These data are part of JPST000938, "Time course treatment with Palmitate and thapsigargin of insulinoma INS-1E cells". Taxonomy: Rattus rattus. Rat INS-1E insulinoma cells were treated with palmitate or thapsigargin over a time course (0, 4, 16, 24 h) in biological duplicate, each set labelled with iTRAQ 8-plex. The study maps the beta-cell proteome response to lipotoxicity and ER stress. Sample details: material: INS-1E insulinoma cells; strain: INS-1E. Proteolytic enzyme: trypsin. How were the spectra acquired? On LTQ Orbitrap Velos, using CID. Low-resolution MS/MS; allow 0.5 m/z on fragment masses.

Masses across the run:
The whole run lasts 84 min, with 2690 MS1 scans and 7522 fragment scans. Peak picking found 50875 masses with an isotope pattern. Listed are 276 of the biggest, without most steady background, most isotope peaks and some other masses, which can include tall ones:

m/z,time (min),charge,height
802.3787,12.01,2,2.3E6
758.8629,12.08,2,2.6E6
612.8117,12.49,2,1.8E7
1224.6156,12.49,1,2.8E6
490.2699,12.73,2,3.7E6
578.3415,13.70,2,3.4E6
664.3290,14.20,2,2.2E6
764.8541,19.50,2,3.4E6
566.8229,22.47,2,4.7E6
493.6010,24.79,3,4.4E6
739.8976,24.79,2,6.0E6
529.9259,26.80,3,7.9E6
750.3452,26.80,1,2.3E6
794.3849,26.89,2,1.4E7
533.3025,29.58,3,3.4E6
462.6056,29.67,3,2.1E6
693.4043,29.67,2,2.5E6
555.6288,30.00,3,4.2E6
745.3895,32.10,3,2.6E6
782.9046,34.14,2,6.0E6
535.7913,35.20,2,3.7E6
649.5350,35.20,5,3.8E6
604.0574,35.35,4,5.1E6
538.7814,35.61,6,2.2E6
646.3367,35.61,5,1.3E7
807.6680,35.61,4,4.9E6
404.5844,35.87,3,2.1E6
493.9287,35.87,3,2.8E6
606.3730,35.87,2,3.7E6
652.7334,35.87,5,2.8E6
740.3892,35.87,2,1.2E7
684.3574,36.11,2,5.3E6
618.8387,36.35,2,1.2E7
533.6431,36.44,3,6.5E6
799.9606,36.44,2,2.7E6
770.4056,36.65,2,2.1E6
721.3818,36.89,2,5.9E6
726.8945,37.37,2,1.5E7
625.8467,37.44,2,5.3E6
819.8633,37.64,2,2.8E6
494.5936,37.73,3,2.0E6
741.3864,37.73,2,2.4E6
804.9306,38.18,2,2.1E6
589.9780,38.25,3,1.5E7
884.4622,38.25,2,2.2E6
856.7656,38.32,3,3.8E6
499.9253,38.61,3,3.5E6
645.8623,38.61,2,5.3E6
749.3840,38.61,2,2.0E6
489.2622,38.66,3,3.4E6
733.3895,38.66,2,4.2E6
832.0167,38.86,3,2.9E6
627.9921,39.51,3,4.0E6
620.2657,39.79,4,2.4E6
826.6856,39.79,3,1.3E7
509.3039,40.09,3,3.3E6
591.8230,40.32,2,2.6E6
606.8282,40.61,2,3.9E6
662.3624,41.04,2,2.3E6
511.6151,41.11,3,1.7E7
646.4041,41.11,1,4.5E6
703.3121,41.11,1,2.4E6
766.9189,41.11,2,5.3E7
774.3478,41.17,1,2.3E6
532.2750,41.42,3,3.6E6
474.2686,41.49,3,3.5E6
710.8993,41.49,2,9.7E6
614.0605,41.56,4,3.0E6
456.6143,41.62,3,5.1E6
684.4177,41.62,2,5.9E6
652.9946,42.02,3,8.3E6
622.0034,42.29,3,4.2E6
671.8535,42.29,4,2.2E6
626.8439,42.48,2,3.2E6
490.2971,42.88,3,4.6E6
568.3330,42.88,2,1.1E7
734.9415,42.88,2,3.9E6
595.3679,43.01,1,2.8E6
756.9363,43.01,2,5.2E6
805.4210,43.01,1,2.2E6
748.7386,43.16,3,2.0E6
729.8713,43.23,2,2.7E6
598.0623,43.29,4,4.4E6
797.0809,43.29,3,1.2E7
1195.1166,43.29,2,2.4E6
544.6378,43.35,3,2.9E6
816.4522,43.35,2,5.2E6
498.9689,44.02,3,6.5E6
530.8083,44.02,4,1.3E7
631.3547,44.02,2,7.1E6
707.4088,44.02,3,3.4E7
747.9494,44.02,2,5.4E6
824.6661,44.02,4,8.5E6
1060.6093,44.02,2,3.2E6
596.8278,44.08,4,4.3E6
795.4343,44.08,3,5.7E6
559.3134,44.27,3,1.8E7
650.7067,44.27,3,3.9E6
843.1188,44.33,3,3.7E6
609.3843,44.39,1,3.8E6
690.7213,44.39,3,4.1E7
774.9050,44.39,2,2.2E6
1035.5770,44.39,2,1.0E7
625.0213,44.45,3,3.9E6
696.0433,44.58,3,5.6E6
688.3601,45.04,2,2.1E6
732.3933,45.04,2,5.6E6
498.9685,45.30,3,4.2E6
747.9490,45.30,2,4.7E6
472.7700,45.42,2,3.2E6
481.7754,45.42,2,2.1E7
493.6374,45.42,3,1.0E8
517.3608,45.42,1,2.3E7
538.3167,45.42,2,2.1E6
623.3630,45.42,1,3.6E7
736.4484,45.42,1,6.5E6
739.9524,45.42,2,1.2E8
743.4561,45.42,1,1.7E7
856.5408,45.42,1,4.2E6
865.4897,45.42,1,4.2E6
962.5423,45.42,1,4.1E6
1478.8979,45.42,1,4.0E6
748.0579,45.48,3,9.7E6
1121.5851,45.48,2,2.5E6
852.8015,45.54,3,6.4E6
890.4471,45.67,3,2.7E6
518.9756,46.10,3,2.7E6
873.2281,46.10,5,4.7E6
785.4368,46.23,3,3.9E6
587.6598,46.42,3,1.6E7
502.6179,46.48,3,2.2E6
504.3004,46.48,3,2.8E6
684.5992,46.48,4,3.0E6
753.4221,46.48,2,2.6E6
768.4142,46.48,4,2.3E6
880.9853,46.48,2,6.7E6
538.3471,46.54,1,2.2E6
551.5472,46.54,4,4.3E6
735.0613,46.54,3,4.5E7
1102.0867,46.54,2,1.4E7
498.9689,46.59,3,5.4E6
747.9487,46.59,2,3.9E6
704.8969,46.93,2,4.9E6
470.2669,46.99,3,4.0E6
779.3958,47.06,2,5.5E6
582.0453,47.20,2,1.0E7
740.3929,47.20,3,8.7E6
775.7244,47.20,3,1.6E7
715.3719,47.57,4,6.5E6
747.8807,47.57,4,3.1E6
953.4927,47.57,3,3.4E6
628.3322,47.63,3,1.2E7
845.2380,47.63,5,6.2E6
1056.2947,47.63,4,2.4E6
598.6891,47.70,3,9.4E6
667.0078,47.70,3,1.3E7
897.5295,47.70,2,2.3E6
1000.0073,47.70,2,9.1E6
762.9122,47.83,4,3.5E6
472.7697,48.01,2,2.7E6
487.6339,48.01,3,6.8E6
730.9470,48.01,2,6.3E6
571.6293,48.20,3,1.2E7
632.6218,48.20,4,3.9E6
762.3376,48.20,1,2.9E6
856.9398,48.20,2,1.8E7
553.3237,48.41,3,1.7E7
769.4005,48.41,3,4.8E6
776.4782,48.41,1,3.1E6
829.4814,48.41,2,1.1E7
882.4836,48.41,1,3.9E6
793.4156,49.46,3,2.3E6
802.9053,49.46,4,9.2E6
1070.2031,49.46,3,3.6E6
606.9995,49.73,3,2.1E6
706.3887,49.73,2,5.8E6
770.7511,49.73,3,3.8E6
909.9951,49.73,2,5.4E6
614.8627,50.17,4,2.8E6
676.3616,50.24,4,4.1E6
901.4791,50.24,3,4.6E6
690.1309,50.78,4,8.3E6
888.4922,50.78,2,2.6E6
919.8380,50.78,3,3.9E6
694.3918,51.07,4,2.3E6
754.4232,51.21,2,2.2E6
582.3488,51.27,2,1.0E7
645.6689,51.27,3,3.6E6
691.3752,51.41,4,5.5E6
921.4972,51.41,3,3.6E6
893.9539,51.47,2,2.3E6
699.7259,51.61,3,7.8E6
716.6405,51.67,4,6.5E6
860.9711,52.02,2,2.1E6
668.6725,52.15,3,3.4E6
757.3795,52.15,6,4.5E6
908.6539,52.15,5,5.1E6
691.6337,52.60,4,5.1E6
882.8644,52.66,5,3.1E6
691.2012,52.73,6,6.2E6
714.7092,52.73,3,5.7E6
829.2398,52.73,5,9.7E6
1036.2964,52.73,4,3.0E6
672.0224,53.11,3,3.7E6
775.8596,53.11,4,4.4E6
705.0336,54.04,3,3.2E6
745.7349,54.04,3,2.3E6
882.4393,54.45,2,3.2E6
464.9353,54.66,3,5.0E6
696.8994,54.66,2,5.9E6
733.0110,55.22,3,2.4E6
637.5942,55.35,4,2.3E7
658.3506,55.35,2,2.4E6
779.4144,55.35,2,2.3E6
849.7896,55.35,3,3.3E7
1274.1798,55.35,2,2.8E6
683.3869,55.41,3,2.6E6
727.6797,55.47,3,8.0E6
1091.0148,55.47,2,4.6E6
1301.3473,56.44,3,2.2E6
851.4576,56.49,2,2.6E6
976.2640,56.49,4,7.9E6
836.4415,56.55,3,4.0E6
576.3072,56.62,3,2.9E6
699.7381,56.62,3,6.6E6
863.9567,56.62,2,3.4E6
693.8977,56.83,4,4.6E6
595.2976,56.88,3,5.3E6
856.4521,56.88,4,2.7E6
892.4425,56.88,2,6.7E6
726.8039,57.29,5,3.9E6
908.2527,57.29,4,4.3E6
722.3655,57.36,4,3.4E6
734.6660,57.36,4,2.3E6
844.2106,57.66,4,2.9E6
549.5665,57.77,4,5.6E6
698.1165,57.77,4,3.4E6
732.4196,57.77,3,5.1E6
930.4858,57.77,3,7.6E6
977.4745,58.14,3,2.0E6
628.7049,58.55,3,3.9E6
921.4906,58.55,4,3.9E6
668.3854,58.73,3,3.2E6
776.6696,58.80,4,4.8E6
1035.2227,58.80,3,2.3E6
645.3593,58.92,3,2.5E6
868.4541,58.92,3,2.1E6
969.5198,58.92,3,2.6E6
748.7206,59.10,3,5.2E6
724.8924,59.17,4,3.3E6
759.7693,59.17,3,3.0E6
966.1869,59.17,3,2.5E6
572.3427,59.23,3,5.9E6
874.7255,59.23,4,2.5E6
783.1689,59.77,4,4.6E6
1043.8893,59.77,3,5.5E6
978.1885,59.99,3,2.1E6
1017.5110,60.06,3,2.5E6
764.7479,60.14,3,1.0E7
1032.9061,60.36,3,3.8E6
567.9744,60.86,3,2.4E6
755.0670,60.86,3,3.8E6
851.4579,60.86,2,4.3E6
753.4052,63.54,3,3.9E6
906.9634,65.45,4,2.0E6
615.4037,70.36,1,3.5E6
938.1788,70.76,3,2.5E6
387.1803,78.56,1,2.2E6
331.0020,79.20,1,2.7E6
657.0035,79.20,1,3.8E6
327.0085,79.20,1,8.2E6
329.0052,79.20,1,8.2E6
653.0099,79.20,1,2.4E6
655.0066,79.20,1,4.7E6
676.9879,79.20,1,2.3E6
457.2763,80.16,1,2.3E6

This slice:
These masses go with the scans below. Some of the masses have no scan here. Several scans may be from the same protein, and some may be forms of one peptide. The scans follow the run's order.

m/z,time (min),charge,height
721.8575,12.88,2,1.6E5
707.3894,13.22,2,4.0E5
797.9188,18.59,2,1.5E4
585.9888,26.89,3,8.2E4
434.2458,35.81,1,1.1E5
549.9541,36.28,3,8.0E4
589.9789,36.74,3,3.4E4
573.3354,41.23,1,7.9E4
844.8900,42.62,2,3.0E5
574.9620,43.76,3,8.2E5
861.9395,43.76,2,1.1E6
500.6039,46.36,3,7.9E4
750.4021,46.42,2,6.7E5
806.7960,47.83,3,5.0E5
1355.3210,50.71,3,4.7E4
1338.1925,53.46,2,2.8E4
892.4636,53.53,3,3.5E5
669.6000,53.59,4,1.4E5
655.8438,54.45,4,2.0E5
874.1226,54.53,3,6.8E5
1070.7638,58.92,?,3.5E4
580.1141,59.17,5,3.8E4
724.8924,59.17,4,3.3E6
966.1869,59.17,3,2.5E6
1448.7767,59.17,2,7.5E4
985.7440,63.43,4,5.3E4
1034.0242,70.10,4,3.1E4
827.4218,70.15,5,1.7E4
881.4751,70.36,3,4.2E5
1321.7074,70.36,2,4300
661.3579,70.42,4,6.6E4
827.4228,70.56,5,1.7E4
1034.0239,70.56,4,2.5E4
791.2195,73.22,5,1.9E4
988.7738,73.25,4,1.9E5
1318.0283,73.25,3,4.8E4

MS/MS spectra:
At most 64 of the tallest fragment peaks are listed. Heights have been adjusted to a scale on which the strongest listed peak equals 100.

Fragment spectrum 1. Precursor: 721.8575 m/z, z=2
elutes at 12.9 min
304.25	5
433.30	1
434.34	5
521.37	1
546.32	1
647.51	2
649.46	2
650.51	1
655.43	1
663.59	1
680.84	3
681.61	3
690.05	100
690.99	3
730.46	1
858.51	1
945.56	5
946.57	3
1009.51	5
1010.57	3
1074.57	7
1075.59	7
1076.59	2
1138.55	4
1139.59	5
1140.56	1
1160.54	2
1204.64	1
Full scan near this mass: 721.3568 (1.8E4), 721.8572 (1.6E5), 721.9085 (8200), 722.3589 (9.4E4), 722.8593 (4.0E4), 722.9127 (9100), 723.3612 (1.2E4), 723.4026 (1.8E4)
Sequence: (itraq8)-ESQM(ox)TIEER
Confidence in the match: 90%
Source protein: Supervillin (Svil, A0A8I6GFU3, Rattus norvegicus)
Assigned peaks:
- 304.25: y2
- 433.30: y3
- 434.34: b1
- 521.37: b2
- 647.51: y5
- 649.46: b3
- 650.51: b3 M+1
- 1009.51: y8
- 1010.57: b6
- 1139.59: b7
- 1140.56: b7 M+1

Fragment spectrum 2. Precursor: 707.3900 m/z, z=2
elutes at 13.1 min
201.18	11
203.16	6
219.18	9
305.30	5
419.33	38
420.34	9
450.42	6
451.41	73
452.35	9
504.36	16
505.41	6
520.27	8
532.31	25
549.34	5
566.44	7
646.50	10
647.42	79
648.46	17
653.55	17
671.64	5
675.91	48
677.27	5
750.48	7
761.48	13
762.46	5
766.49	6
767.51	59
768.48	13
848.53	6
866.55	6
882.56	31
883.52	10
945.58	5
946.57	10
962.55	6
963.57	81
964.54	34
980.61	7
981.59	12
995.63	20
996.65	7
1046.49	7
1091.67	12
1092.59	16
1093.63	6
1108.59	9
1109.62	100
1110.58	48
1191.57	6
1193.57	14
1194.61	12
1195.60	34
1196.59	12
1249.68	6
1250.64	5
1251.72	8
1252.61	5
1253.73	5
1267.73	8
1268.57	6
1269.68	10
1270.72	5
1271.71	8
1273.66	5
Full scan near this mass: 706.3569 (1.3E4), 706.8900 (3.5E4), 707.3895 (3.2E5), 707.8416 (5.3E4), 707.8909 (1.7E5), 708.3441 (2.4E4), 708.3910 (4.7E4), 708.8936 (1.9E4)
Sequence: (itraq8)-NIDNSDK(itraq8)
Confidence in the match: 99%
Source protein: BAG cochaperone 2 (Bag2, A0ABK0LSR0, Rattus norvegicus)
Assigned peaks:
- 419.33: b1
- 420.34: b1 M+1
- 451.41: y1
- 452.35: y1 M+1
- 504.36: a2
- 532.31: b2
- 549.34: y2-NH3
- 566.44: y2
- 647.42: b3
- 648.46: b3 M+1
- 653.55: y3
- 750.48: y4-NH3
- 761.48: b4
- 762.46: b4 M+1
- 767.51: y4
- 768.48: y4 M+1
- 848.53: b5
- 882.56: y5
- 883.52: y5 M+1
- 945.58: b6-H2O
- 946.57: b6-NH3
- 963.57: b6
- 964.54: b6 M+1
- 995.63: y6
- 996.65: y6 M+1

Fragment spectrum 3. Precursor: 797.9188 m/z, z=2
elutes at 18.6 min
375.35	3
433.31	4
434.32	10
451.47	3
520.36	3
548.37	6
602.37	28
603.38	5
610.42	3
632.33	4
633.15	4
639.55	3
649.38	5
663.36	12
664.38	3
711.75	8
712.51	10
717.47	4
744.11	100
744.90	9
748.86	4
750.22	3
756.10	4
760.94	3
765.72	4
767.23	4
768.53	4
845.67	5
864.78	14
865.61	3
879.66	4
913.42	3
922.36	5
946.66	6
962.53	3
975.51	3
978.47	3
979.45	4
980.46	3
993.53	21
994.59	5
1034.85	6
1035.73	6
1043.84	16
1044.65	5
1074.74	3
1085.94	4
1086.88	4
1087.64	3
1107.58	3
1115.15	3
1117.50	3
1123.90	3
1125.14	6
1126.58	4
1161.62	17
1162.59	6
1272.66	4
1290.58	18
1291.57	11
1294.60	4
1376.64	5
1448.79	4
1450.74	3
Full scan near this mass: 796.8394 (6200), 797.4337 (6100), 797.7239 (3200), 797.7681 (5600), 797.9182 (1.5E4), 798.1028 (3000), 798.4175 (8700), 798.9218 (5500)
Sequence: (itraq8)-ESQTQDNITVR
Confidence in the match: 99%
Source protein: Regulator of nonsense transcripts 1 (Upf1, A0A0U1RS25, Rattus norvegicus)
Assigned peaks:
- 375.35: y3
- 434.32: b1
- 602.37: y5
- 603.38: y5 M+1
- 632.33: b3-NH3
- 649.38: b3
- 717.47: y6
- 946.66: y8
- 975.51: b6-H2O
- 993.53: b6
- 994.59: b6 M+1
- 1074.74: y9
- 1107.58: b7
- 1161.62: y10
- 1162.59: y10 M+1

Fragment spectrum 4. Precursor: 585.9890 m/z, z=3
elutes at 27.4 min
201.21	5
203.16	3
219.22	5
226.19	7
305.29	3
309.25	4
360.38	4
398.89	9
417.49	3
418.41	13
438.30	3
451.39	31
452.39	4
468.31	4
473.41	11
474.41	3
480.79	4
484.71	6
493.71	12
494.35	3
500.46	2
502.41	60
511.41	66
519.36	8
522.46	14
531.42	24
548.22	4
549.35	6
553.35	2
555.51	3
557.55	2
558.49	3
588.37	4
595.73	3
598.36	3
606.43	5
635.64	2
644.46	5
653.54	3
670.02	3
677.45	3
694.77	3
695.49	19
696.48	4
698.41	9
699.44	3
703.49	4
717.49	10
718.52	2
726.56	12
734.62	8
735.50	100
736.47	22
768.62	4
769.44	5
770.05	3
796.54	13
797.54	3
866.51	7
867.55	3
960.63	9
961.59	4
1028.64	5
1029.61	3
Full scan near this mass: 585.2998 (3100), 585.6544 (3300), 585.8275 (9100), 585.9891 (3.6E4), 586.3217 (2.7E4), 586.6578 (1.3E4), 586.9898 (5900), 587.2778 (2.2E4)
Sequence: (itraq8)-LTSEPQTEDK(itraq8)
Confidence in the match: 99%
Source protein: Ataxin-10 (Atxn10, Q9ER24, Rattus norvegicus)
Assigned peaks:
- 398.89: y4 2+
- 418.41: b1
- 451.39: y1
- 452.39: y1 M+1
- 502.41: y6-H2O 2+ or b2-NH3
- 511.41: y6 2+
- 519.36: b2
- 522.46: b7-H2O 2+
- 531.42: b7 2+
- 549.35: y2-NH3
- 606.43: b3
- 653.54: b9 2+
- 670.02: y9 2+
- 677.45: y3-H2O
- 695.49: y3
- 696.48: y3 M+1
- 717.49: b4-H2O
- 718.52: b4-H2O M+1
- 735.50: b4
- 736.47: b4 M+1
- 796.54: y4
- 797.54: y4 M+1
- 960.63: b6
- 961.59: b6 M+1

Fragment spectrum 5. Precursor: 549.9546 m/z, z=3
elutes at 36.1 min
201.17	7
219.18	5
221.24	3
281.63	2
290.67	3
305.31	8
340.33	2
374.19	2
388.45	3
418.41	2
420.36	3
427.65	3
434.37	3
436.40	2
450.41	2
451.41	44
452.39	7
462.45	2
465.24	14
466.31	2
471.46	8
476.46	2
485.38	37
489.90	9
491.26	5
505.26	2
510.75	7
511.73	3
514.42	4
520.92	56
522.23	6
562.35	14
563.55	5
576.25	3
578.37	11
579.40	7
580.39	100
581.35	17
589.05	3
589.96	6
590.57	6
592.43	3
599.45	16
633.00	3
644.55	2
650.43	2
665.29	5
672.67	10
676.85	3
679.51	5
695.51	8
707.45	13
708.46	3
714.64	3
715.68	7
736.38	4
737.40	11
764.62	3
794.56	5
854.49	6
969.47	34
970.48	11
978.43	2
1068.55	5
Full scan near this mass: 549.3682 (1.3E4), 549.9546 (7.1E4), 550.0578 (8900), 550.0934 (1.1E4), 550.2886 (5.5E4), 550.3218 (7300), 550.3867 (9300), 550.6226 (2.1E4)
Sequence: (itraq8)-C(cam)LEM(ox)DVEK(itraq8)
Confidence in the match: 99%
Source protein: Serine/threonine-protein kinase PAK 1 (Pak1, P35465, Rattus norvegicus) (or a close relative)
Assigned peaks:
- 434.37: y1-NH3
- 451.41: y1
- 452.39: y1 M+1
- 465.24: b1
- 466.31: b1 M+1
- 471.46: y5 2+
- 485.38: b5 2+
- 562.35: y2-H2O
- 563.55: y2-H2O M+1
- 578.37: b2
- 580.39: y2
- 581.35: y2 M+1
- 592.43: y7 2+
- 599.45: b7 2+
- 707.45: b3
- 708.46: b3 M+1
- 794.56: y4
- 854.49: b4
- 969.47: b5
- 970.48: b5 M+1
- 1068.55: b6

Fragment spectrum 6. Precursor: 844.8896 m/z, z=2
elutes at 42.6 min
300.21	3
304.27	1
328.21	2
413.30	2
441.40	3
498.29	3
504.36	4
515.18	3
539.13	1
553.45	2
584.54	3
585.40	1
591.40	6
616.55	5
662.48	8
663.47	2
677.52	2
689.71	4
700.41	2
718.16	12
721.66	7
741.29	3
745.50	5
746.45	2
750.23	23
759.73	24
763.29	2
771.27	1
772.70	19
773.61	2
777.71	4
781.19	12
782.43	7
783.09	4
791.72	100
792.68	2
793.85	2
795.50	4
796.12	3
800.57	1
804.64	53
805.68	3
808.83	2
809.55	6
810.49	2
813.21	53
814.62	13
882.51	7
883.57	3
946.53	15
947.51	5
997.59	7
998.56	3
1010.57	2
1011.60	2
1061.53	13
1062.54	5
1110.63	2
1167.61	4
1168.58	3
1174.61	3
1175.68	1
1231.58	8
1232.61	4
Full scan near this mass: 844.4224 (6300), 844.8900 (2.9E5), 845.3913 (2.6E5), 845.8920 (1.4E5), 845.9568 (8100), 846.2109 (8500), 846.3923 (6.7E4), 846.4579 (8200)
Sequence: no reliable match

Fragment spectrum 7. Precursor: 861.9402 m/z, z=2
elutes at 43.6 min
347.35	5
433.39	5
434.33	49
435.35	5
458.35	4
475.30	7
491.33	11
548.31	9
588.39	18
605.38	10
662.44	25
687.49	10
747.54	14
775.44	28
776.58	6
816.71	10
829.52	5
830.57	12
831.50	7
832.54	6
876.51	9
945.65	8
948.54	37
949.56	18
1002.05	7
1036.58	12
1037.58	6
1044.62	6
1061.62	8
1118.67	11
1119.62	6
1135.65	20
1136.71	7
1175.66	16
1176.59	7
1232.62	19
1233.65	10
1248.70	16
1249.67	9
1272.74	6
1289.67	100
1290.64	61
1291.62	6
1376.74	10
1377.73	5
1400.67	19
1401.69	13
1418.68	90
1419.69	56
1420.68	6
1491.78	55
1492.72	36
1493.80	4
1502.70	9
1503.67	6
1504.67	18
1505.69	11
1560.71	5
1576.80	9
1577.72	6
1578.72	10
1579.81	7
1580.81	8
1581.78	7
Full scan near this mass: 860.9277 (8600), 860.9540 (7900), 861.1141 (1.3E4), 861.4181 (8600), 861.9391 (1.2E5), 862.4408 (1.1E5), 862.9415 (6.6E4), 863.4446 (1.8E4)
Sequence: (itraq8)-EGGGGITC(cam)VLQDGR
Confidence in the match: 99%
Source protein: Oxygen-dependent coproporphyrinogen-III oxidase, mitochondrial (Cpox, Q3B7D0, Rattus norvegicus)
Assigned peaks:
- 347.35: y3
- 434.33: b1
- 435.35: b1 M+1
- 458.35: y4-NH3
- 475.30: y4
- 491.33: b2
- 548.31: b3
- 588.39: y5
- 605.38: b4
- 662.44: b5
- 687.49: y6
- 747.54: a6
- 775.44: b6
- 776.58: b6 M+1
- 829.52: y7-H2O
- 876.51: b7
- 948.54: y8
- 949.56: y8 M+1
- 1036.58: b8
- 1037.58: b8 M+1
- 1044.62: y9-NH3
- 1061.62: y9
- 1118.67: y10
- 1119.62: y10 M+1
- 1135.65: b9
- 1136.71: b9 M+1
- 1175.66: y11
- 1176.59: y11 M+1
- 1232.62: y12
- 1233.65: y12 M+1
- 1248.70: b10
- 1249.67: b10 M+1
- 1272.74: y13-NH3
- 1289.67: y13
- 1290.64: y13 M+1
- 1376.74: b11
- 1377.73: b11 M+1
- 1491.78: b12
- 1492.72: b12 M+1

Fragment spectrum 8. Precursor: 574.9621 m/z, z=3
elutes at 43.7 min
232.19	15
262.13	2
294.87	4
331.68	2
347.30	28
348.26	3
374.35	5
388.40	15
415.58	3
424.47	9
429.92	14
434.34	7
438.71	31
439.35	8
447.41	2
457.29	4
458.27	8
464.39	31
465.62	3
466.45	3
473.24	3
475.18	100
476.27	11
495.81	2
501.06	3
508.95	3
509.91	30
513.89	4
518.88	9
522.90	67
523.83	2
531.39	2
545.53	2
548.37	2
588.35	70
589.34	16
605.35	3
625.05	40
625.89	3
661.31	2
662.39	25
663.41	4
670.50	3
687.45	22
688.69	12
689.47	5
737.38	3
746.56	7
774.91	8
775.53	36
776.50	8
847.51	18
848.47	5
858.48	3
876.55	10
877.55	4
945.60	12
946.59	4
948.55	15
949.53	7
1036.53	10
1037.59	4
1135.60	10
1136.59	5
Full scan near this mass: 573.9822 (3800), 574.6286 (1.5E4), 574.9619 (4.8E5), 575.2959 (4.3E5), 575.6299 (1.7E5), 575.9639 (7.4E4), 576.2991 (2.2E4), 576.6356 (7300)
The same neutral mass as scan 7, at another charge and at about the same time. Recurring here: that scan's b6, b7, b8, b9, y3, y5, y6 and y8.
Sequence: (itraq8)-EGGGGITC(cam)VLQDGR
Confidence in the match: 99%
Source protein: Oxygen-dependent coproporphyrinogen-III oxidase, mitochondrial (Cpox, Q3B7D0, Rattus norvegicus)
Assigned peaks:
- 232.19: y2
- 294.87: y5 2+
- 347.30: y3
- 388.40: b6 2+
- 424.47: y7 2+
- 429.92: b7-H2O 2+
- 434.34: b1
- 438.71: b7 2+
- 457.29: y4-H2O
- 458.27: y4-NH3
- 473.24: b2-H2O
- 475.18: y4 or y8 2+
- 509.91: b8-H2O 2+
- 518.88: b8 2+
- 531.39: y9 2+
- 548.37: b3
- 588.35: y5
- 589.34: y5 M+1
- 605.35: b4
- 625.05: b10 2+
- 662.39: b5
- 663.41: b5 M+1
- 670.50: y6-NH3
- 687.45: y6
- 737.38: b12-H2O 2+
- 746.56: b12 2+
- 774.91: b13 2+
- 775.53: b6
- 776.50: b6 M+1
- 847.51: y7
- 848.47: y7 M+1
- 858.48: b7-H2O
- 876.55: b7
- 877.55: b7 M+1
- 948.55: y8
- 949.53: y8 M+1
- 1036.53: b8
- 1037.59: b8 M+1
- 1135.60: b9
- 1136.59: b9 M+1

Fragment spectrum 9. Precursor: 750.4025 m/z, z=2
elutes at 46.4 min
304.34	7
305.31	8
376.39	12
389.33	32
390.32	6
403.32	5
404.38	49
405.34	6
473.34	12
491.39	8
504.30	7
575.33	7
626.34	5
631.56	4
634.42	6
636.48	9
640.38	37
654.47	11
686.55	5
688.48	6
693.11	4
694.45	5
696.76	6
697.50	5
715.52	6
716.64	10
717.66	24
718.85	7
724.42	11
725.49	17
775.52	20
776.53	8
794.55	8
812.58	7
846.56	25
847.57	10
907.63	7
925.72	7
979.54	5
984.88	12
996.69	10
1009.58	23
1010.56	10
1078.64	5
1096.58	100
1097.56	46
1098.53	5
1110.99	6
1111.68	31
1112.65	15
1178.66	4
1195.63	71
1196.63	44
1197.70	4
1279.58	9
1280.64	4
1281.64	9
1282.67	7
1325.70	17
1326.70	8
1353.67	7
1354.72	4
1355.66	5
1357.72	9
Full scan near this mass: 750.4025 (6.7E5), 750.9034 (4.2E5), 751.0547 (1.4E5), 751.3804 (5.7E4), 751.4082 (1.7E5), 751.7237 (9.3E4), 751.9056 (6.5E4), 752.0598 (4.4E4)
Sequence: (itraq8)-VSYASLADVDR
Confidence in the match: 99%
Source protein: 10-formyltetrahydrofolate dehydrogenase (Aldh1l2, A0A8I5ZRH3, Rattus norvegicus)
Assigned peaks:
- 376.39: a1
- 389.33: y3
- 390.32: y3 M+1
- 404.38: b1
- 405.34: b1 M+1
- 473.34: b2-H2O
- 491.39: b2
- 504.30: y4
- 575.33: y5
- 636.48: b3-H2O
- 654.47: b3
- 688.48: y6
- 697.50: a4
- 725.49: b4
- 775.52: y7
- 776.53: y7 M+1
- 794.55: b5-H2O
- 812.58: b5
- 846.56: y8
- 847.57: y8 M+1
- 907.63: b6-H2O
- 925.72: b6
- 996.69: b7
- 1009.58: y9
- 1010.56: y9 M+1
- 1078.64: y10-H2O
- 1096.58: y10
- 1097.56: y10 M+1
- 1111.68: b8
- 1112.65: b8 M+1
- 1325.70: b10
- 1326.70: b10 M+1

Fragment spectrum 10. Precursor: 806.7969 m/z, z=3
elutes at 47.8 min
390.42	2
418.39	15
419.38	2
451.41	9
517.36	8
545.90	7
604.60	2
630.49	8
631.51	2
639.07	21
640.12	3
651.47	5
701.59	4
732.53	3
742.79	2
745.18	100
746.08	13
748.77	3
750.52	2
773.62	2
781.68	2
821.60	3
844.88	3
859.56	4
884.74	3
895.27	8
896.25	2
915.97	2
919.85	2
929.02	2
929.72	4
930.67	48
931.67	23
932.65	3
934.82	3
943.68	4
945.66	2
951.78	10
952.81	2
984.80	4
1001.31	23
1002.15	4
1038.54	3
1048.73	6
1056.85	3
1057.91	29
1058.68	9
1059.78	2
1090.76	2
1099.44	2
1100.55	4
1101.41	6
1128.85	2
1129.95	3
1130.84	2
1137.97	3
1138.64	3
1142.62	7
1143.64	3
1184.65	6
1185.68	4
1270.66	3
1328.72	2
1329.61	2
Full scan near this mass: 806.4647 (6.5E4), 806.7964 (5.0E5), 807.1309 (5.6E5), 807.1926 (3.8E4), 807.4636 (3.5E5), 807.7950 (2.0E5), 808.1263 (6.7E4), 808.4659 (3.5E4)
Sequence: (itraq8)-IVLANDPDADRLAVAEK(itraq8)
Confidence in the match: 99%
Source protein: Phosphoglucomutase 2 (Pgm2, F7FLB2, Rattus norvegicus)
Assigned peaks:
- 390.42: a1
- 418.39: b1
- 419.38: b1 M+1
- 451.41: y1
- 517.36: b2
- 545.90: y7 2+
- 630.49: b3
- 631.51: b3 M+1
- 639.07: y9 2+
- 651.47: y3
- 701.59: b4
- 732.53: y4-H2O
- 745.18: y11 2+
- 750.52: y4
- 821.60: y5
- 859.56: y13 2+
- 884.74: b14 2+
- 895.27: y14 2+
- 930.67: b6
- 931.67: b6 M+1
- 951.78: y15 2+
- 984.80: b16 2+
- 1001.31: y16 2+
- 1090.76: y7
- 1142.62: b8
- 1143.64: b8 M+1
- 1328.72: b10
- 1329.61: b10 M+1

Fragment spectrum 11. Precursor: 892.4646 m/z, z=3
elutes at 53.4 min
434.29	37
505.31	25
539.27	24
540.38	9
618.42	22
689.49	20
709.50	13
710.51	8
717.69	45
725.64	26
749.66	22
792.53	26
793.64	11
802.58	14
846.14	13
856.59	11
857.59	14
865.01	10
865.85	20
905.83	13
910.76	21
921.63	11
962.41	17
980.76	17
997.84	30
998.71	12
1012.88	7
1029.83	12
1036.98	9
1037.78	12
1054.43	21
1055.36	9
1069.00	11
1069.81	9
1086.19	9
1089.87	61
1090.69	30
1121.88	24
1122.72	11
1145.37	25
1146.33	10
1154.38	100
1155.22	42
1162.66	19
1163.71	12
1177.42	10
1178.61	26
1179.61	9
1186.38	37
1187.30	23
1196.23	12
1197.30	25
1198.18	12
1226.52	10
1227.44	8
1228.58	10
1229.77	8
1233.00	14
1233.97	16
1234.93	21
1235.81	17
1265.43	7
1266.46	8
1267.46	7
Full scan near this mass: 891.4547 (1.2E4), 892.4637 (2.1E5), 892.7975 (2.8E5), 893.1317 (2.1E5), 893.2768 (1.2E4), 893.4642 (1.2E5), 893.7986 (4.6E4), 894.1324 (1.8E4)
Sequence: (itraq8)-EALALC(cam)TDRDLQEM(ox)GIPLGPR
Confidence in the match: 99%
Source protein: DDHD domain containing 2 (Ddhd2, D3ZJ91, Rattus norvegicus)
Assigned peaks:
- 434.29: b1
- 505.31: b2
- 539.27: y5
- 540.38: y5 M+1
- 618.42: b3
- 689.49: b4
- 709.50: y7
- 725.64: b10 2+
- 749.66: y13 2+
- 802.58: b5
- 846.14: b12 2+
- 856.59: y8
- 857.59: y15 2+
- 910.76: b13 2+
- 1012.88: b15 2+
- 1029.83: y18 2+
- 1069.00: b16 2+
- 1086.19: y19 2+
- 1121.88: y20 2+
- 1178.61: b8
- 1179.61: b8 M+1

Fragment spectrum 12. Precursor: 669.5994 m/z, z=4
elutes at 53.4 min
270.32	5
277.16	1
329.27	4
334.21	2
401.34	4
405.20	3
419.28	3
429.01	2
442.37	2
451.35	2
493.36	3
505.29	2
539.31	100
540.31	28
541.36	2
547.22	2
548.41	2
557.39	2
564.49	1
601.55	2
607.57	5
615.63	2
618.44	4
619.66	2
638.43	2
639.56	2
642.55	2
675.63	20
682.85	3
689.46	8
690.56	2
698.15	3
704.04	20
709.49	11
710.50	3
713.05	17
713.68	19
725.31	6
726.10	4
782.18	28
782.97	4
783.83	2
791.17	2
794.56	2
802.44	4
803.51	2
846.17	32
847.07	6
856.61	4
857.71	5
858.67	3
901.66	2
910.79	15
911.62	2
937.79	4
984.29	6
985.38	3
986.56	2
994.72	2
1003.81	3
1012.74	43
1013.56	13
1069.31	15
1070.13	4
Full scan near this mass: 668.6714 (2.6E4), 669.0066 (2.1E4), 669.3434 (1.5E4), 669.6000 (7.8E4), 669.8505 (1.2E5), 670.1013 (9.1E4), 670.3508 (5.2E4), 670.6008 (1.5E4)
The same neutral mass as scan 11, at another charge and at about the same time. Recurring here: that scan's b12 2+, b13 2+, b15 2+, b16 2+, y5, y7, y8 and y15 2+.
Sequence: (itraq8)-EALALC(cam)TDRDLQEM(ox)GIPLGPR
Confidence in the match: 99%
Source protein: DDHD domain containing 2 (Ddhd2, D3ZJ91, Rattus norvegicus)
Assigned peaks:
- 270.32: y5 2+
- 329.27: y3
- 493.36: y9 2+
- 539.31: y5
- 540.31: y5 M+1
- 557.39: y10 2+
- 618.44: b3
- 689.46: b4
- 690.56: b4 M+1
- 709.49: y7
- 710.50: y7 M+1
- 782.18: b11 2+
- 846.17: b12 2+
- 856.61: y8
- 857.71: y15 2+
- 910.79: b13 2+
- 1012.74: b15 2+
- 1069.31: b16 2+

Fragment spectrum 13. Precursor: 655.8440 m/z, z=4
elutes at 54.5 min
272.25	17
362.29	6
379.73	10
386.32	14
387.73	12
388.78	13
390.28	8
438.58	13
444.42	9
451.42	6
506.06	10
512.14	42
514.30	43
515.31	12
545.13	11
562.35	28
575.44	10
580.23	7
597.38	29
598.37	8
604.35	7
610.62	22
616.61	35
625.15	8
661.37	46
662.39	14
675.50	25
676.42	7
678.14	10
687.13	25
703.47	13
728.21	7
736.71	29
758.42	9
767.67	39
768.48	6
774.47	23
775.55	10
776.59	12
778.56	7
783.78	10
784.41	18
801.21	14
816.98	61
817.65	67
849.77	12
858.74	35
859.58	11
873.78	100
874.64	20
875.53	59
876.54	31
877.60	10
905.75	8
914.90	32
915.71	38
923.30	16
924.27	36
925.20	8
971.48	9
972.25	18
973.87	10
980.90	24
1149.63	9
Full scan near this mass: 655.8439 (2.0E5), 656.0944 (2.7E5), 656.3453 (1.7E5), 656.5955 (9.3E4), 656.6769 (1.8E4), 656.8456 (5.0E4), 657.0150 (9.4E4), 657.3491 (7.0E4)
Sequence: (itraq8)-AGELTEDEVERVITIM(ox)QNPR
Confidence in the match: 99%
Source protein: Small ribosomal subunit protein uS13 (Rps18, P62271, Rattus norvegicus)
Assigned peaks:
- 272.25: y2
- 386.32: y3
- 387.73: y6 2+
- 514.30: y4
- 515.31: y4 M+1
- 562.35: b3
- 661.37: y5
- 662.39: y5 M+1
- 675.50: b4
- 676.42: b4 M+1
- 687.13: y11 2+ or y17 3+
- 736.71: y12 2+
- 758.42: b11-H2O 2+ or b5-H2O
- 767.67: b11 2+
- 774.47: y6
- 775.55: y6 M+1
- 776.59: b5
- 801.21: y13 2+
- 816.98: b12 2+
- 858.74: y14 2+
- 873.78: b13 2+
- 875.53: y7
- 876.54: y7 M+1
- 905.75: b6
- 923.30: y15 2+
- 924.27: b14 2+
- 973.87: y16 2+
- 980.90: b15 2+
- 1149.63: b8

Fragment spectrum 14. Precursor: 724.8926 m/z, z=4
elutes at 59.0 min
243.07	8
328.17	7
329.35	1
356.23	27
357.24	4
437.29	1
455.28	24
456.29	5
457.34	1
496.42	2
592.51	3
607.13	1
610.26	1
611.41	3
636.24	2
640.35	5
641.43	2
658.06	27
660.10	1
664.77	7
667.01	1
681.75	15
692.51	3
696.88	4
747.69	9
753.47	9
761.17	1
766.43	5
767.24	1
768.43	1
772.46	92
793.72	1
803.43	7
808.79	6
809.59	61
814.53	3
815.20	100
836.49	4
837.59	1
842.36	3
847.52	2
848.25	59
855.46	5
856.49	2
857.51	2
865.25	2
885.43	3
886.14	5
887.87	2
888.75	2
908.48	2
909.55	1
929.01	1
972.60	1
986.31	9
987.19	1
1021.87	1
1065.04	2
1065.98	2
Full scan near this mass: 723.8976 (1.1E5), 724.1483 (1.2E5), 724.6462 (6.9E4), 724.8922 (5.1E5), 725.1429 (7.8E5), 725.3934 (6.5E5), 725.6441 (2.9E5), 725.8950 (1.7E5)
Sequence: (ac)-AELVQGQSAPVGLK(itraq8)AEDFVDALHR
Confidence in the match: 99%
Source protein: Far upstream element binding protein 3 (Fubp3, G3V829, Rattus norvegicus)
Assigned peaks:
- 243.07: b2
- 328.17: a3
- 356.23: b3
- 357.24: b3 M+1
- 455.28: b4
- 456.29: b4 M+1
- 611.41: y5
- 640.35: b6
- 641.43: b6 M+1
- 658.06: y15 3+
- 681.75: y16 3+
- 692.51: y6-H2O
- 753.47: y18 3+
- 772.46: y19 3+
- 815.20: y20 3+
- 848.25: y21 3+
- 855.46: b8
- 856.49: b8 M+1
- 908.48: b9-H2O
- 909.55: b9-H2O M+1
- 986.31: y15 2+

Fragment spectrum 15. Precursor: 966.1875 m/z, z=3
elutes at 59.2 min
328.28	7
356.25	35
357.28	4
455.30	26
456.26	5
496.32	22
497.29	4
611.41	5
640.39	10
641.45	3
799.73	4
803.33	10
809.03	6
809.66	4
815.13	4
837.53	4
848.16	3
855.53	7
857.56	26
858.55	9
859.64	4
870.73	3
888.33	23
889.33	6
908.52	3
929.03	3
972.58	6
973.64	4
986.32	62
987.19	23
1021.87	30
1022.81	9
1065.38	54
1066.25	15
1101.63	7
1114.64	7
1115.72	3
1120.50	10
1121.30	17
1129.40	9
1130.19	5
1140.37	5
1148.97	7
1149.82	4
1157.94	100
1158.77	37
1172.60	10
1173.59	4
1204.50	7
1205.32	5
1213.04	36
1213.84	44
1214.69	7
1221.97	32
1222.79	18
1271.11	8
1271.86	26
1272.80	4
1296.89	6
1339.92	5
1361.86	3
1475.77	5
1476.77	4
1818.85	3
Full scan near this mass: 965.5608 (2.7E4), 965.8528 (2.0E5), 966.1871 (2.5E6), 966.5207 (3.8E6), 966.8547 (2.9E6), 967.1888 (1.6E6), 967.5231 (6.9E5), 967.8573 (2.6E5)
The same neutral mass as scan 14, in a different charge state and at about the same time. Recurring here: scan 14's b3, b4, b6, b8, y5 and y15 2+.
Sequence: (ac)-AELVQGQSAPVGLK(itraq8)AEDFVDALHR
Confidence in the match: 99%
Source protein: Far upstream element binding protein 3 (Fubp3, G3V829, Rattus norvegicus)
Assigned peaks:
- 328.28: a3
- 356.25: b3
- 357.28: b3 M+1
- 455.30: b4
- 456.26: b4 M+1
- 496.32: y4
- 497.29: y4 M+1
- 611.41: y5
- 640.39: b6
- 641.45: b6 M+1
- 803.33: y11 2+
- 837.53: b8-H2O
- 855.53: b8
- 857.56: y7
- 858.55: y7 M+1
- 888.33: y13 2+
- 908.52: b9-H2O
- 972.58: y8
- 973.64: y8 M+1
- 986.32: y15 2+
- 1021.87: y16 2+
- 1065.38: y17 2+
- 1101.63: y9
- 1120.50: y18-H2O 2+ or y18-NH3 2+
- 1129.40: y18 2+
- 1157.94: y19 2+
- 1172.60: y10
- 1173.59: y10 M+1
- 1221.97: y20 2+
- 1271.11: y21 2+
- 1361.86: b23 2+

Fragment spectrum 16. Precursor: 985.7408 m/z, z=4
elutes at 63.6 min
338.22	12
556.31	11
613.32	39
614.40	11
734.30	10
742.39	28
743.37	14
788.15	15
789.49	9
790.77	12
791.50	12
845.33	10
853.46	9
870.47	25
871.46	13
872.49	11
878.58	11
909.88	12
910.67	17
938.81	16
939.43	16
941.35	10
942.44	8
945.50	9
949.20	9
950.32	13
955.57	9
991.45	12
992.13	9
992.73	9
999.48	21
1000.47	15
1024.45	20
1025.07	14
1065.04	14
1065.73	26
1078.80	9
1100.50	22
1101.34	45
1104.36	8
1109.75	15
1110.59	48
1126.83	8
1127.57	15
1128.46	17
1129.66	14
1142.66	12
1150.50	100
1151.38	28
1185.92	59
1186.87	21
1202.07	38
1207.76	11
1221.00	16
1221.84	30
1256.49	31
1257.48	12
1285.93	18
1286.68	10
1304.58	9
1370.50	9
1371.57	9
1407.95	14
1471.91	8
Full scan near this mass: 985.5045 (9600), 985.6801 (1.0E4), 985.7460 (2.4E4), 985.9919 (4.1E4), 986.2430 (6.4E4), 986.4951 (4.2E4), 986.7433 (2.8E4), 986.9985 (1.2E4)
Sequence: (itraq8)-YLIALYTK(itraq8)DEYFAVAAENEQEQEGW(diox)YR
Confidence in the match: 90%
Source protein: Insulin receptor substrate 2 (Irs2, F1MAL5, Rattus norvegicus)
Assigned peaks:
- 338.22: y2
- 556.31: y3
- 613.32: y4
- 614.40: y4 M+1
- 742.39: y5
- 743.37: y5 M+1
- 788.15: b8 2+
- 870.47: y6
- 871.46: y6 M+1
- 878.58: b5
- 999.48: y7
- 1000.47: y7 M+1
- 1127.57: y8
- 1142.66: b7
- 1150.50: b14 2+
- 1185.92: b15 2+
- 1256.49: y9
- 1257.48: y9 M+1
- 1285.93: b17 2+
- 1370.50: y10
- 1371.57: y10 M+1

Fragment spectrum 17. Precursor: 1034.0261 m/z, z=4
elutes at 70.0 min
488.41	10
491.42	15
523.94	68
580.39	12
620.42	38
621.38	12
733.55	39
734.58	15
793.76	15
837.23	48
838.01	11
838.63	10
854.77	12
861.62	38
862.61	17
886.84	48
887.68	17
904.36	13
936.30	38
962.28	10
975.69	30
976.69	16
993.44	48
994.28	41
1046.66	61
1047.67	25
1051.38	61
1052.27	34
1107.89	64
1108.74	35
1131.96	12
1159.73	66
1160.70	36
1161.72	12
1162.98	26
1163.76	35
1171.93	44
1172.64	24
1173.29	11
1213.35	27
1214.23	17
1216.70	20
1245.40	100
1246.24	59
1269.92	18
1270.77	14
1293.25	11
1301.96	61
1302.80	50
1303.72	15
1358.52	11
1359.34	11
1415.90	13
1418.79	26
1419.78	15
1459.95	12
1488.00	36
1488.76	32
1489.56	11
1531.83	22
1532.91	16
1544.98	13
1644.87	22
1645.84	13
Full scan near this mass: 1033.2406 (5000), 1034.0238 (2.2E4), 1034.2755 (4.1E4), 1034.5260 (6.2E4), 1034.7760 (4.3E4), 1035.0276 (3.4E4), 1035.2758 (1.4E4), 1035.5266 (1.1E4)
Sequence: (itraq8)-SVEIQNALGSDIIM(ox)QLDDVVSSTVTGPRVEEAM(ox)HR
Confidence in the match: 99%
Source protein: Queuine tRNA-ribosyltransferase catalytic subunit 1 (Qtrt1, Q4QR99, Rattus norvegicus)
Assigned peaks:
- 488.41: b6 2+
- 491.42: b2
- 580.39: b8 2+
- 620.42: b3
- 621.38: b3 M+1
- 733.55: b4
- 734.58: b4 M+1
- 793.76: y14 2+
- 837.23: y15 2+
- 861.62: b5
- 862.61: b5 M+1
- 936.30: y17 2+
- 975.69: b6
- 976.69: b6 M+1
- 993.44: y18 2+
- 1046.66: b7
- 1047.67: b7 M+1
- 1051.38: y19 2+
- 1107.89: y20 2+
- 1159.73: b8
- 1160.70: b8 M+1
- 1171.93: y21 2+
- 1216.70: b9
- 1245.40: y22 2+
- 1301.96: y23 2+
- 1358.52: y24 2+
- 1415.90: y25 2+
- 1418.79: b11
- 1419.78: b11 M+1
- 1488.00: y27 2+
- 1531.83: b12
- 1532.91: b12 M+1
- 1644.87: b13
- 1645.84: b13 M+1

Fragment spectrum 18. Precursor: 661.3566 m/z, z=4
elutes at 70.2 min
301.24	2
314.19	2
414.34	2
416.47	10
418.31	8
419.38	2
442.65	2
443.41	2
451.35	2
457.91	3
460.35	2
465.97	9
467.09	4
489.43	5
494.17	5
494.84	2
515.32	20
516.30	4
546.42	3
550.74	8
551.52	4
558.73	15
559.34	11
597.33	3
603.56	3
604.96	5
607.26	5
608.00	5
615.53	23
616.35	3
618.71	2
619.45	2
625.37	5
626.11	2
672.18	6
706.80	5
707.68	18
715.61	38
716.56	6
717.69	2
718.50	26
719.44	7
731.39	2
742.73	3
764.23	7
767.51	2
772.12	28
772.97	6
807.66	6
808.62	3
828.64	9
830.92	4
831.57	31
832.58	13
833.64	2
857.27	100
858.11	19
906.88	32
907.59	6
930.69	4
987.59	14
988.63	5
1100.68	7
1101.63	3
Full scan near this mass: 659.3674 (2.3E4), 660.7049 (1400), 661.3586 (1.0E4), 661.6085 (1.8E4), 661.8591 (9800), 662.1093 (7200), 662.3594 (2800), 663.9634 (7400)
Sequence: (itraq8)-LAGGDLVGLLEALSDM(ox)GLHEGVR
Confidence in the match: 99%
Source protein: Nuclear factor NF-kappa-B p100 subunit (Nfkb2, A0A8I6G6F3, Rattus norvegicus)
Assigned peaks:
- 416.47: b6 2+
- 418.31: b1
- 419.38: b1 M+1
- 460.35: y4
- 465.97: b7 2+
- 489.43: b2
- 515.32: y9 2+ or y14 3+
- 546.42: b3
- 558.73: y10 2+
- 597.33: y5
- 615.53: y11 2+
- 707.68: b12 2+
- 715.61: y13 2+
- 718.50: b5
- 719.44: b5 M+1
- 767.51: y7
- 772.12: y14 2+
- 807.66: b14 2+
- 828.64: y15 2+
- 831.57: b6
- 832.58: b6 M+1
- 857.27: y16 2+
- 906.88: y17 2+
- 930.69: b7
- 987.59: b8
- 988.63: b8 M+1
- 1100.68: b9
- 1101.63: b9 M+1

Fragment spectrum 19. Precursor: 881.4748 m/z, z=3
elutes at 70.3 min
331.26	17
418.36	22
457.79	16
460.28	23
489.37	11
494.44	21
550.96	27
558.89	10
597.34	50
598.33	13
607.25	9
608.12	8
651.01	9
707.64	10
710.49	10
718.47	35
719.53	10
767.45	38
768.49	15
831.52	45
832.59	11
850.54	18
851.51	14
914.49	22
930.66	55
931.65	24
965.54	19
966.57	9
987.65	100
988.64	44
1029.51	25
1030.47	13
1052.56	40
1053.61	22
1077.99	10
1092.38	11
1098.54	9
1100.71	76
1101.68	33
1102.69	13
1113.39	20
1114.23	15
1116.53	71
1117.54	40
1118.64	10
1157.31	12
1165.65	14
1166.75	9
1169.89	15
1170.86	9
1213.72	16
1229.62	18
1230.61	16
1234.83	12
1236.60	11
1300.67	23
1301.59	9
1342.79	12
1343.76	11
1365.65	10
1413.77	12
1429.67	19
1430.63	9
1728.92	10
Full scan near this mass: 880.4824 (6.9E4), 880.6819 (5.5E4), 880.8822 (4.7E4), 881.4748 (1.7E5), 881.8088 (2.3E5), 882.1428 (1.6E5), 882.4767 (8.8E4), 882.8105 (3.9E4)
The same neutral mass as scan 18, in a different charge state and at about the same time. The peaks in common include that scan's b7, b8, b9, b12 2+, y4, y5, y7 and y10 2+.
Sequence: (itraq8)-LAGGDLVGLLEALSDM(ox)GLHEGVR
Confidence in the match: 99%
Source protein: Nuclear factor NF-kappa-B p100 subunit (Nfkb2, A0A8I6G6F3, Rattus norvegicus)
Assigned peaks:
- 331.26: y3
- 418.36: b1
- 457.79: y8 2+
- 460.28: y4
- 489.37: b2
- 494.44: b8 2+
- 558.89: y10 2+
- 597.34: y5
- 598.33: y5 M+1
- 651.01: y12 2+
- 707.64: b12 2+
- 710.49: y6
- 718.47: b5
- 719.53: b5 M+1
- 767.45: y7
- 768.49: y7 M+1
- 831.52: b6
- 832.59: b6 M+1
- 914.49: y8
- 930.66: b7
- 931.65: b7 M+1
- 987.65: b8
- 988.64: b8 M+1
- 1029.51: y9
- 1030.47: y9 M+1
- 1077.99: y21 2+
- 1092.38: b19 2+
- 1098.54: y10-H2O
- 1100.71: b9
- 1101.68: b9 M+1
- 1113.39: y22 2+
- 1116.53: y10
- 1117.54: y10 M+1
- 1213.72: b10
- 1229.62: y11
- 1230.61: y11 M+1
- 1234.83: b22 2+
- 1300.67: y12
- 1301.59: y12 M+1
- 1342.79: b11
- 1343.76: b11 M+1
- 1413.77: b12
- 1429.67: y13
- 1430.63: y13 M+1
- 1728.92: b15

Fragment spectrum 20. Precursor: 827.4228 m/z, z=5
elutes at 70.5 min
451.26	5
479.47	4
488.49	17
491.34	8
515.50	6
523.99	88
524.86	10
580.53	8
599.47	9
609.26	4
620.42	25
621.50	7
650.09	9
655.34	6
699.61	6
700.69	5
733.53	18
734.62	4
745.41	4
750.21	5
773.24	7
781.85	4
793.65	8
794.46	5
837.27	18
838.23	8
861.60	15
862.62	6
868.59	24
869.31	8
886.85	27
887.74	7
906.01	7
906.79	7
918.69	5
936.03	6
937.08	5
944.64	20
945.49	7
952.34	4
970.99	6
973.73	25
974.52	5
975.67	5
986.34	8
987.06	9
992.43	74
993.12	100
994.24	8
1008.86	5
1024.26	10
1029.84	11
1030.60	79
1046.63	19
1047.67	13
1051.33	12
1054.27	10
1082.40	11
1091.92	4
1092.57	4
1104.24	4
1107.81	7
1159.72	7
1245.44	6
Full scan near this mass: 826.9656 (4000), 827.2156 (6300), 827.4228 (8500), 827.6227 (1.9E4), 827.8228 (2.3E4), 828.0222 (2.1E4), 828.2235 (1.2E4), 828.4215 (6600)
The same neutral mass as scan 17, in a different charge state and at about the same time. Recurring here: that scan's b8, b8 2+, y15 2+, y17 2+, y18 2+, y19 2+, y20 2+ and y22 2+.
Sequence: (itraq8)-SVEIQNALGSDIIM(ox)QLDDVVSSTVTGPRVEEAM(ox)HR
Confidence in the match: 99%
Source protein: Queuine tRNA-ribosyltransferase catalytic subunit 1 (Qtrt1, Q4QR99, Rattus norvegicus)
Assigned peaks:
- 488.49: b6 2+
- 491.34: b2
- 523.99: b7 2+
- 580.53: b8 2+
- 599.47: y10 2+
- 620.42: b3
- 621.50: b3 M+1
- 650.09: y11 2+
- 733.53: b4
- 734.62: b4 M+1
- 837.27: y15 2+
- 861.60: b5
- 862.62: b5 M+1
- 886.85: y16 2+
- 936.03: y17 2+
- 992.43: y27 3+
- 993.12: y18 2+
- 1046.63: b7
- 1047.67: b7 M+1
- 1051.33: y19 2+
- 1107.81: y20 2+
- 1159.72: b8
- 1245.44: y22 2+

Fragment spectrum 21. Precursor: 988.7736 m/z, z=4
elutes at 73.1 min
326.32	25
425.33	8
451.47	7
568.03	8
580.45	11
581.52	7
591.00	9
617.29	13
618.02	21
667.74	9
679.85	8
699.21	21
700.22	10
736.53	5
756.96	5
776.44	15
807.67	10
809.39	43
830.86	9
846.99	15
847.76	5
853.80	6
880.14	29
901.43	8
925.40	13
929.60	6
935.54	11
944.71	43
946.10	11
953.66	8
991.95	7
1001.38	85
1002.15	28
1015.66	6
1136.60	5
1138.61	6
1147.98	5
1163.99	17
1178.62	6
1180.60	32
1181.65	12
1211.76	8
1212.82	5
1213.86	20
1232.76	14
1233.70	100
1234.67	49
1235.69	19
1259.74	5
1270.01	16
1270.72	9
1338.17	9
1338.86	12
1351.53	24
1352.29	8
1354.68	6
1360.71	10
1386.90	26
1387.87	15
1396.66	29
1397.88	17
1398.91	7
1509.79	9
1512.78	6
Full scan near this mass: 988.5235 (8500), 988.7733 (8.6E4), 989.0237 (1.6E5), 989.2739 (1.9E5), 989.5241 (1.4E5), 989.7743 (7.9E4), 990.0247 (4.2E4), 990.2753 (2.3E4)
Sequence: (itraq8)-AAM(ox)AAAQSGTPGPVFVELPLDVLYPYFM(ox)VEK(itraq8)
Confidence in the match: 90%
Source protein: 2-hydroxyacyl-CoA lyase 2 (Ilvbl, A6K931, Rattus norvegicus)
Assigned peaks:
- 451.47: y1
- 580.45: y2
- 591.00: b10 2+
- 617.29: y7 2+
- 699.21: y8 2+
- 736.53: b5
- 807.67: b6
- 809.39: y4-NH3
- 880.14: b16-H2O 2+
- 935.54: b7
- 944.71: b17-H2O 2+
- 953.66: b17 2+
- 1001.38: b18-H2O 2+
- 1136.60: y6
- 1138.61: y16 2+
- 1180.60: b10
- 1181.65: b10 M+1
- 1211.76: y17 2+
- 1233.70: y7
- 1234.67: y7 M+1
- 1259.74: b11-H2O
- 1338.17: y20 2+
- 1360.71: b24 2+
- 1386.90: y21 2+
- 1396.66: y8
- 1509.79: y9
- 1512.78: b14-H2O

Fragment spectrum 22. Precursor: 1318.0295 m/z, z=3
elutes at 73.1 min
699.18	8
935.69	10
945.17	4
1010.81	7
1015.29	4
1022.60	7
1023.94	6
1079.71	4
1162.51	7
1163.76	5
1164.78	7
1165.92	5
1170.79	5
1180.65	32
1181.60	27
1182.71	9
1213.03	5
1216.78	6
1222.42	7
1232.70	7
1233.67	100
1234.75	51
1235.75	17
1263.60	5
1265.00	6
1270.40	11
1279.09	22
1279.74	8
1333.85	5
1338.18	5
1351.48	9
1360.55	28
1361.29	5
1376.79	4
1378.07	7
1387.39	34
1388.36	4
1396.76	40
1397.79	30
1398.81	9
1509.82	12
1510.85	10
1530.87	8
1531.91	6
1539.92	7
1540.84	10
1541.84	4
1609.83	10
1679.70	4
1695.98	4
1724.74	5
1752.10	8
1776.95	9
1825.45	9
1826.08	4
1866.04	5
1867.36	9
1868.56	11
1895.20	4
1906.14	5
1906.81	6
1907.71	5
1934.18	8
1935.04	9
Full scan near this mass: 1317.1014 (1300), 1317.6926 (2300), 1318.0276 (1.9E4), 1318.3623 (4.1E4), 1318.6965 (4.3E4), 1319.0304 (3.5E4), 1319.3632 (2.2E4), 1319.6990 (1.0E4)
Same neutral mass as scan 21, in a different charge state and at about the same time. The peaks in common include scan 21's b7, b10, b24 2+, y7, y8, y8 2+, y9 and y20 2+.
Sequence: (itraq8)-AAM(ox)AAAQSGTPGPVFVELPLDVLYPYFM(ox)VEK(itraq8)
Confidence in the match: 90%
Source protein: 2-hydroxyacyl-CoA lyase 2 (Ilvbl, A6K931, Rattus norvegicus)
Assigned peaks:
- 699.18: y8 2+
- 935.69: b7
- 1022.60: b8
- 1180.65: b10
- 1181.60: b10 M+1
- 1222.42: b22 2+
- 1233.67: y7
- 1234.75: y7 M+1
- 1279.09: b23 2+
- 1338.18: y20 2+
- 1351.48: b24-H2O 2+
- 1360.55: b24 2+
- 1396.76: y8
- 1397.79: y8 M+1
- 1509.82: y9
- 1510.85: y9 M+1
- 1530.87: b14
- 1531.91: b14 M+1
- 1776.95: b16
- 1906.14: b17
- 1934.18: y13
- 1935.04: y13 M+1

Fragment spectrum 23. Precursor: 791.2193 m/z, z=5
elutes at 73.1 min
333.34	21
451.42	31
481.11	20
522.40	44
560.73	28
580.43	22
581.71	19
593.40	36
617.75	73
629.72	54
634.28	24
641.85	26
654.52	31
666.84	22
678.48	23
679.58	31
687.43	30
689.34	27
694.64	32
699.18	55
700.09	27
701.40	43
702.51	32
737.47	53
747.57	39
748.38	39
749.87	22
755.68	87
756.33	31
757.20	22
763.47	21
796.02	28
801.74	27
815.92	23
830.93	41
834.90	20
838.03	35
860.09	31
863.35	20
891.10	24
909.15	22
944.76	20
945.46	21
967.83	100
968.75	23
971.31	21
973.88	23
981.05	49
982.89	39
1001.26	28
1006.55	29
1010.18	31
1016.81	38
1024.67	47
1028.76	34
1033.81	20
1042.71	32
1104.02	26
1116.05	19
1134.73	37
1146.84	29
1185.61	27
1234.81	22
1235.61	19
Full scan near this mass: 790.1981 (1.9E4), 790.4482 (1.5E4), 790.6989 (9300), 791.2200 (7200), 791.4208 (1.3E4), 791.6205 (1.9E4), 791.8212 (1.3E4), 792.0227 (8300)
Sequence: (itraq8)-AAM(ox)AAAQSGTPGPVFVELPLDVLYPYFM(ox)VEK(itraq8)
Confidence in the match: 90%
Source protein: 2-hydroxyacyl-CoA lyase 2 (Ilvbl, A6K931, Rattus norvegicus)
Assigned peaks:
- 333.34: b4 2+
- 451.42: y1
- 580.43: y2
- 679.58: y3
- 944.76: b17-H2O 2+
- 1001.26: b18-H2O 2+
- 1010.18: b18 2+

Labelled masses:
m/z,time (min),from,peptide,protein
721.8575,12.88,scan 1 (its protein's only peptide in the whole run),(itraq8)-ESQM(ox)TIEER,Svil (rests on one peptide)
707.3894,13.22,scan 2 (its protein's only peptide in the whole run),(itraq8)-NIDNSDK(itraq8),Bag2 (rests on one peptide)
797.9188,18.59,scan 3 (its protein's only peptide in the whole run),(itraq8)-ESQTQDNITVR,Upf1 (rests on one peptide)
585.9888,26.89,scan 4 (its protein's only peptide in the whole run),(itraq8)-LTSEPQTEDK(itraq8),Atxn10 (rests on one peptide)
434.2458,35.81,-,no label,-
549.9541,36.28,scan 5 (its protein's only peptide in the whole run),(itraq8)-C(cam)LEM(ox)DVEK(itraq8),Pak1 (or a close relative) (rests on one peptide)
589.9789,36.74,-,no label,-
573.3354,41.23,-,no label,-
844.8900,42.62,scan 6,no label,-
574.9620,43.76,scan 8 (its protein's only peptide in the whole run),(itraq8)-EGGGGITC(cam)VLQDGR,Cpox (rests on one peptide)
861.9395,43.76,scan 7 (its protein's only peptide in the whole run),(itraq8)-EGGGGITC(cam)VLQDGR,Cpox (rests on one peptide)
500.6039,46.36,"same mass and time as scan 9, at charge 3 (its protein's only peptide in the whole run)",(itraq8)-VSYASLADVDR,Aldh1l2 (rests on one peptide)
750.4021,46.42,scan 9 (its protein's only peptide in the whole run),(itraq8)-VSYASLADVDR,Aldh1l2 (rests on one peptide)
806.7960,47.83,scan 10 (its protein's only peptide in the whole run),(itraq8)-IVLANDPDADRLAVAEK(itraq8),Pgm2 (rests on one peptide)
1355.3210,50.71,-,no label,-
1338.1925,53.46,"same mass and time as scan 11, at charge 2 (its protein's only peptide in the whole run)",(itraq8)-EALALC(cam)TDRDLQEM(ox)GIPLGPR,Ddhd2 (rests on one peptide)
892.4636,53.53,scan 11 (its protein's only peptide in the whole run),(itraq8)-EALALC(cam)TDRDLQEM(ox)GIPLGPR,Ddhd2 (rests on one peptide)
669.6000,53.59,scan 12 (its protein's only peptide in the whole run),(itraq8)-EALALC(cam)TDRDLQEM(ox)GIPLGPR,Ddhd2 (rests on one peptide)
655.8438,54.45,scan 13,(itraq8)-AGELTEDEVERVITIM(ox)QNPR,Rps18
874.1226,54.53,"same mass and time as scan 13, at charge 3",(itraq8)-AGELTEDEVERVITIM(ox)QNPR,Rps18
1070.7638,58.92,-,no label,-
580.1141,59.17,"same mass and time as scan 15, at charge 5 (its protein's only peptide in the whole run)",(ac)-AELVQGQSAPVGLK(itraq8)AEDFVDALHR,Fubp3 (rests on one peptide)
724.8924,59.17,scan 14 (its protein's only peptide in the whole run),(ac)-AELVQGQSAPVGLK(itraq8)AEDFVDALHR,Fubp3 (rests on one peptide)
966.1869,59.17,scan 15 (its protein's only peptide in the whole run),(ac)-AELVQGQSAPVGLK(itraq8)AEDFVDALHR,Fubp3 (rests on one peptide)
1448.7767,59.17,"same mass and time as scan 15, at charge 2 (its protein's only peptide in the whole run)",(ac)-AELVQGQSAPVGLK(itraq8)AEDFVDALHR,Fubp3 (rests on one peptide)
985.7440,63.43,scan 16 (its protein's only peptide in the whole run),(itraq8)-YLIALYTK(itraq8)DEYFAVAAENEQEQEGW(diox)YR,Irs2 (rests on one peptide)
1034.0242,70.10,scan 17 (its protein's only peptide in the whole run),(itraq8)-SVEIQNALGSDIIM(ox)QLDDVVSSTVTGPRVEEAM(ox)HR,Qtrt1 (rests on one peptide)
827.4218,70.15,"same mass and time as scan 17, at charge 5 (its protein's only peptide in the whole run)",(itraq8)-SVEIQNALGSDIIM(ox)QLDDVVSSTVTGPRVEEAM(ox)HR,Qtrt1 (rests on one peptide)
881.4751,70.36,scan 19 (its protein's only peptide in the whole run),(itraq8)-LAGGDLVGLLEALSDM(ox)GLHEGVR,Nfkb2 (rests on one peptide)
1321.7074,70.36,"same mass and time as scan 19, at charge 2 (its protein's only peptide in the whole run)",(itraq8)-LAGGDLVGLLEALSDM(ox)GLHEGVR,Nfkb2 (rests on one peptide)
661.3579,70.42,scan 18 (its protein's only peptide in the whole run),(itraq8)-LAGGDLVGLLEALSDM(ox)GLHEGVR,Nfkb2 (rests on one peptide)
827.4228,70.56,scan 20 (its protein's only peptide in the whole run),(itraq8)-SVEIQNALGSDIIM(ox)QLDDVVSSTVTGPRVEEAM(ox)HR,Qtrt1 (rests on one peptide)
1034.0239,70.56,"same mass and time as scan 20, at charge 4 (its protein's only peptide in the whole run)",(itraq8)-SVEIQNALGSDIIM(ox)QLDDVVSSTVTGPRVEEAM(ox)HR,Qtrt1 (rests on one peptide)
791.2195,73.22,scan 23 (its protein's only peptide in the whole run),(itraq8)-AAM(ox)AAAQSGTPGPVFVELPLDVLYPYFM(ox)VEK(itraq8),Ilvbl (rests on one peptide)
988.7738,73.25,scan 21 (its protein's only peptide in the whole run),(itraq8)-AAM(ox)AAAQSGTPGPVFVELPLDVLYPYFM(ox)VEK(itraq8),Ilvbl (rests on one peptide)
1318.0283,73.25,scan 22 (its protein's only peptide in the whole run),(itraq8)-AAM(ox)AAAQSGTPGPVFVELPLDVLYPYFM(ox)VEK(itraq8),Ilvbl (rests on one peptide)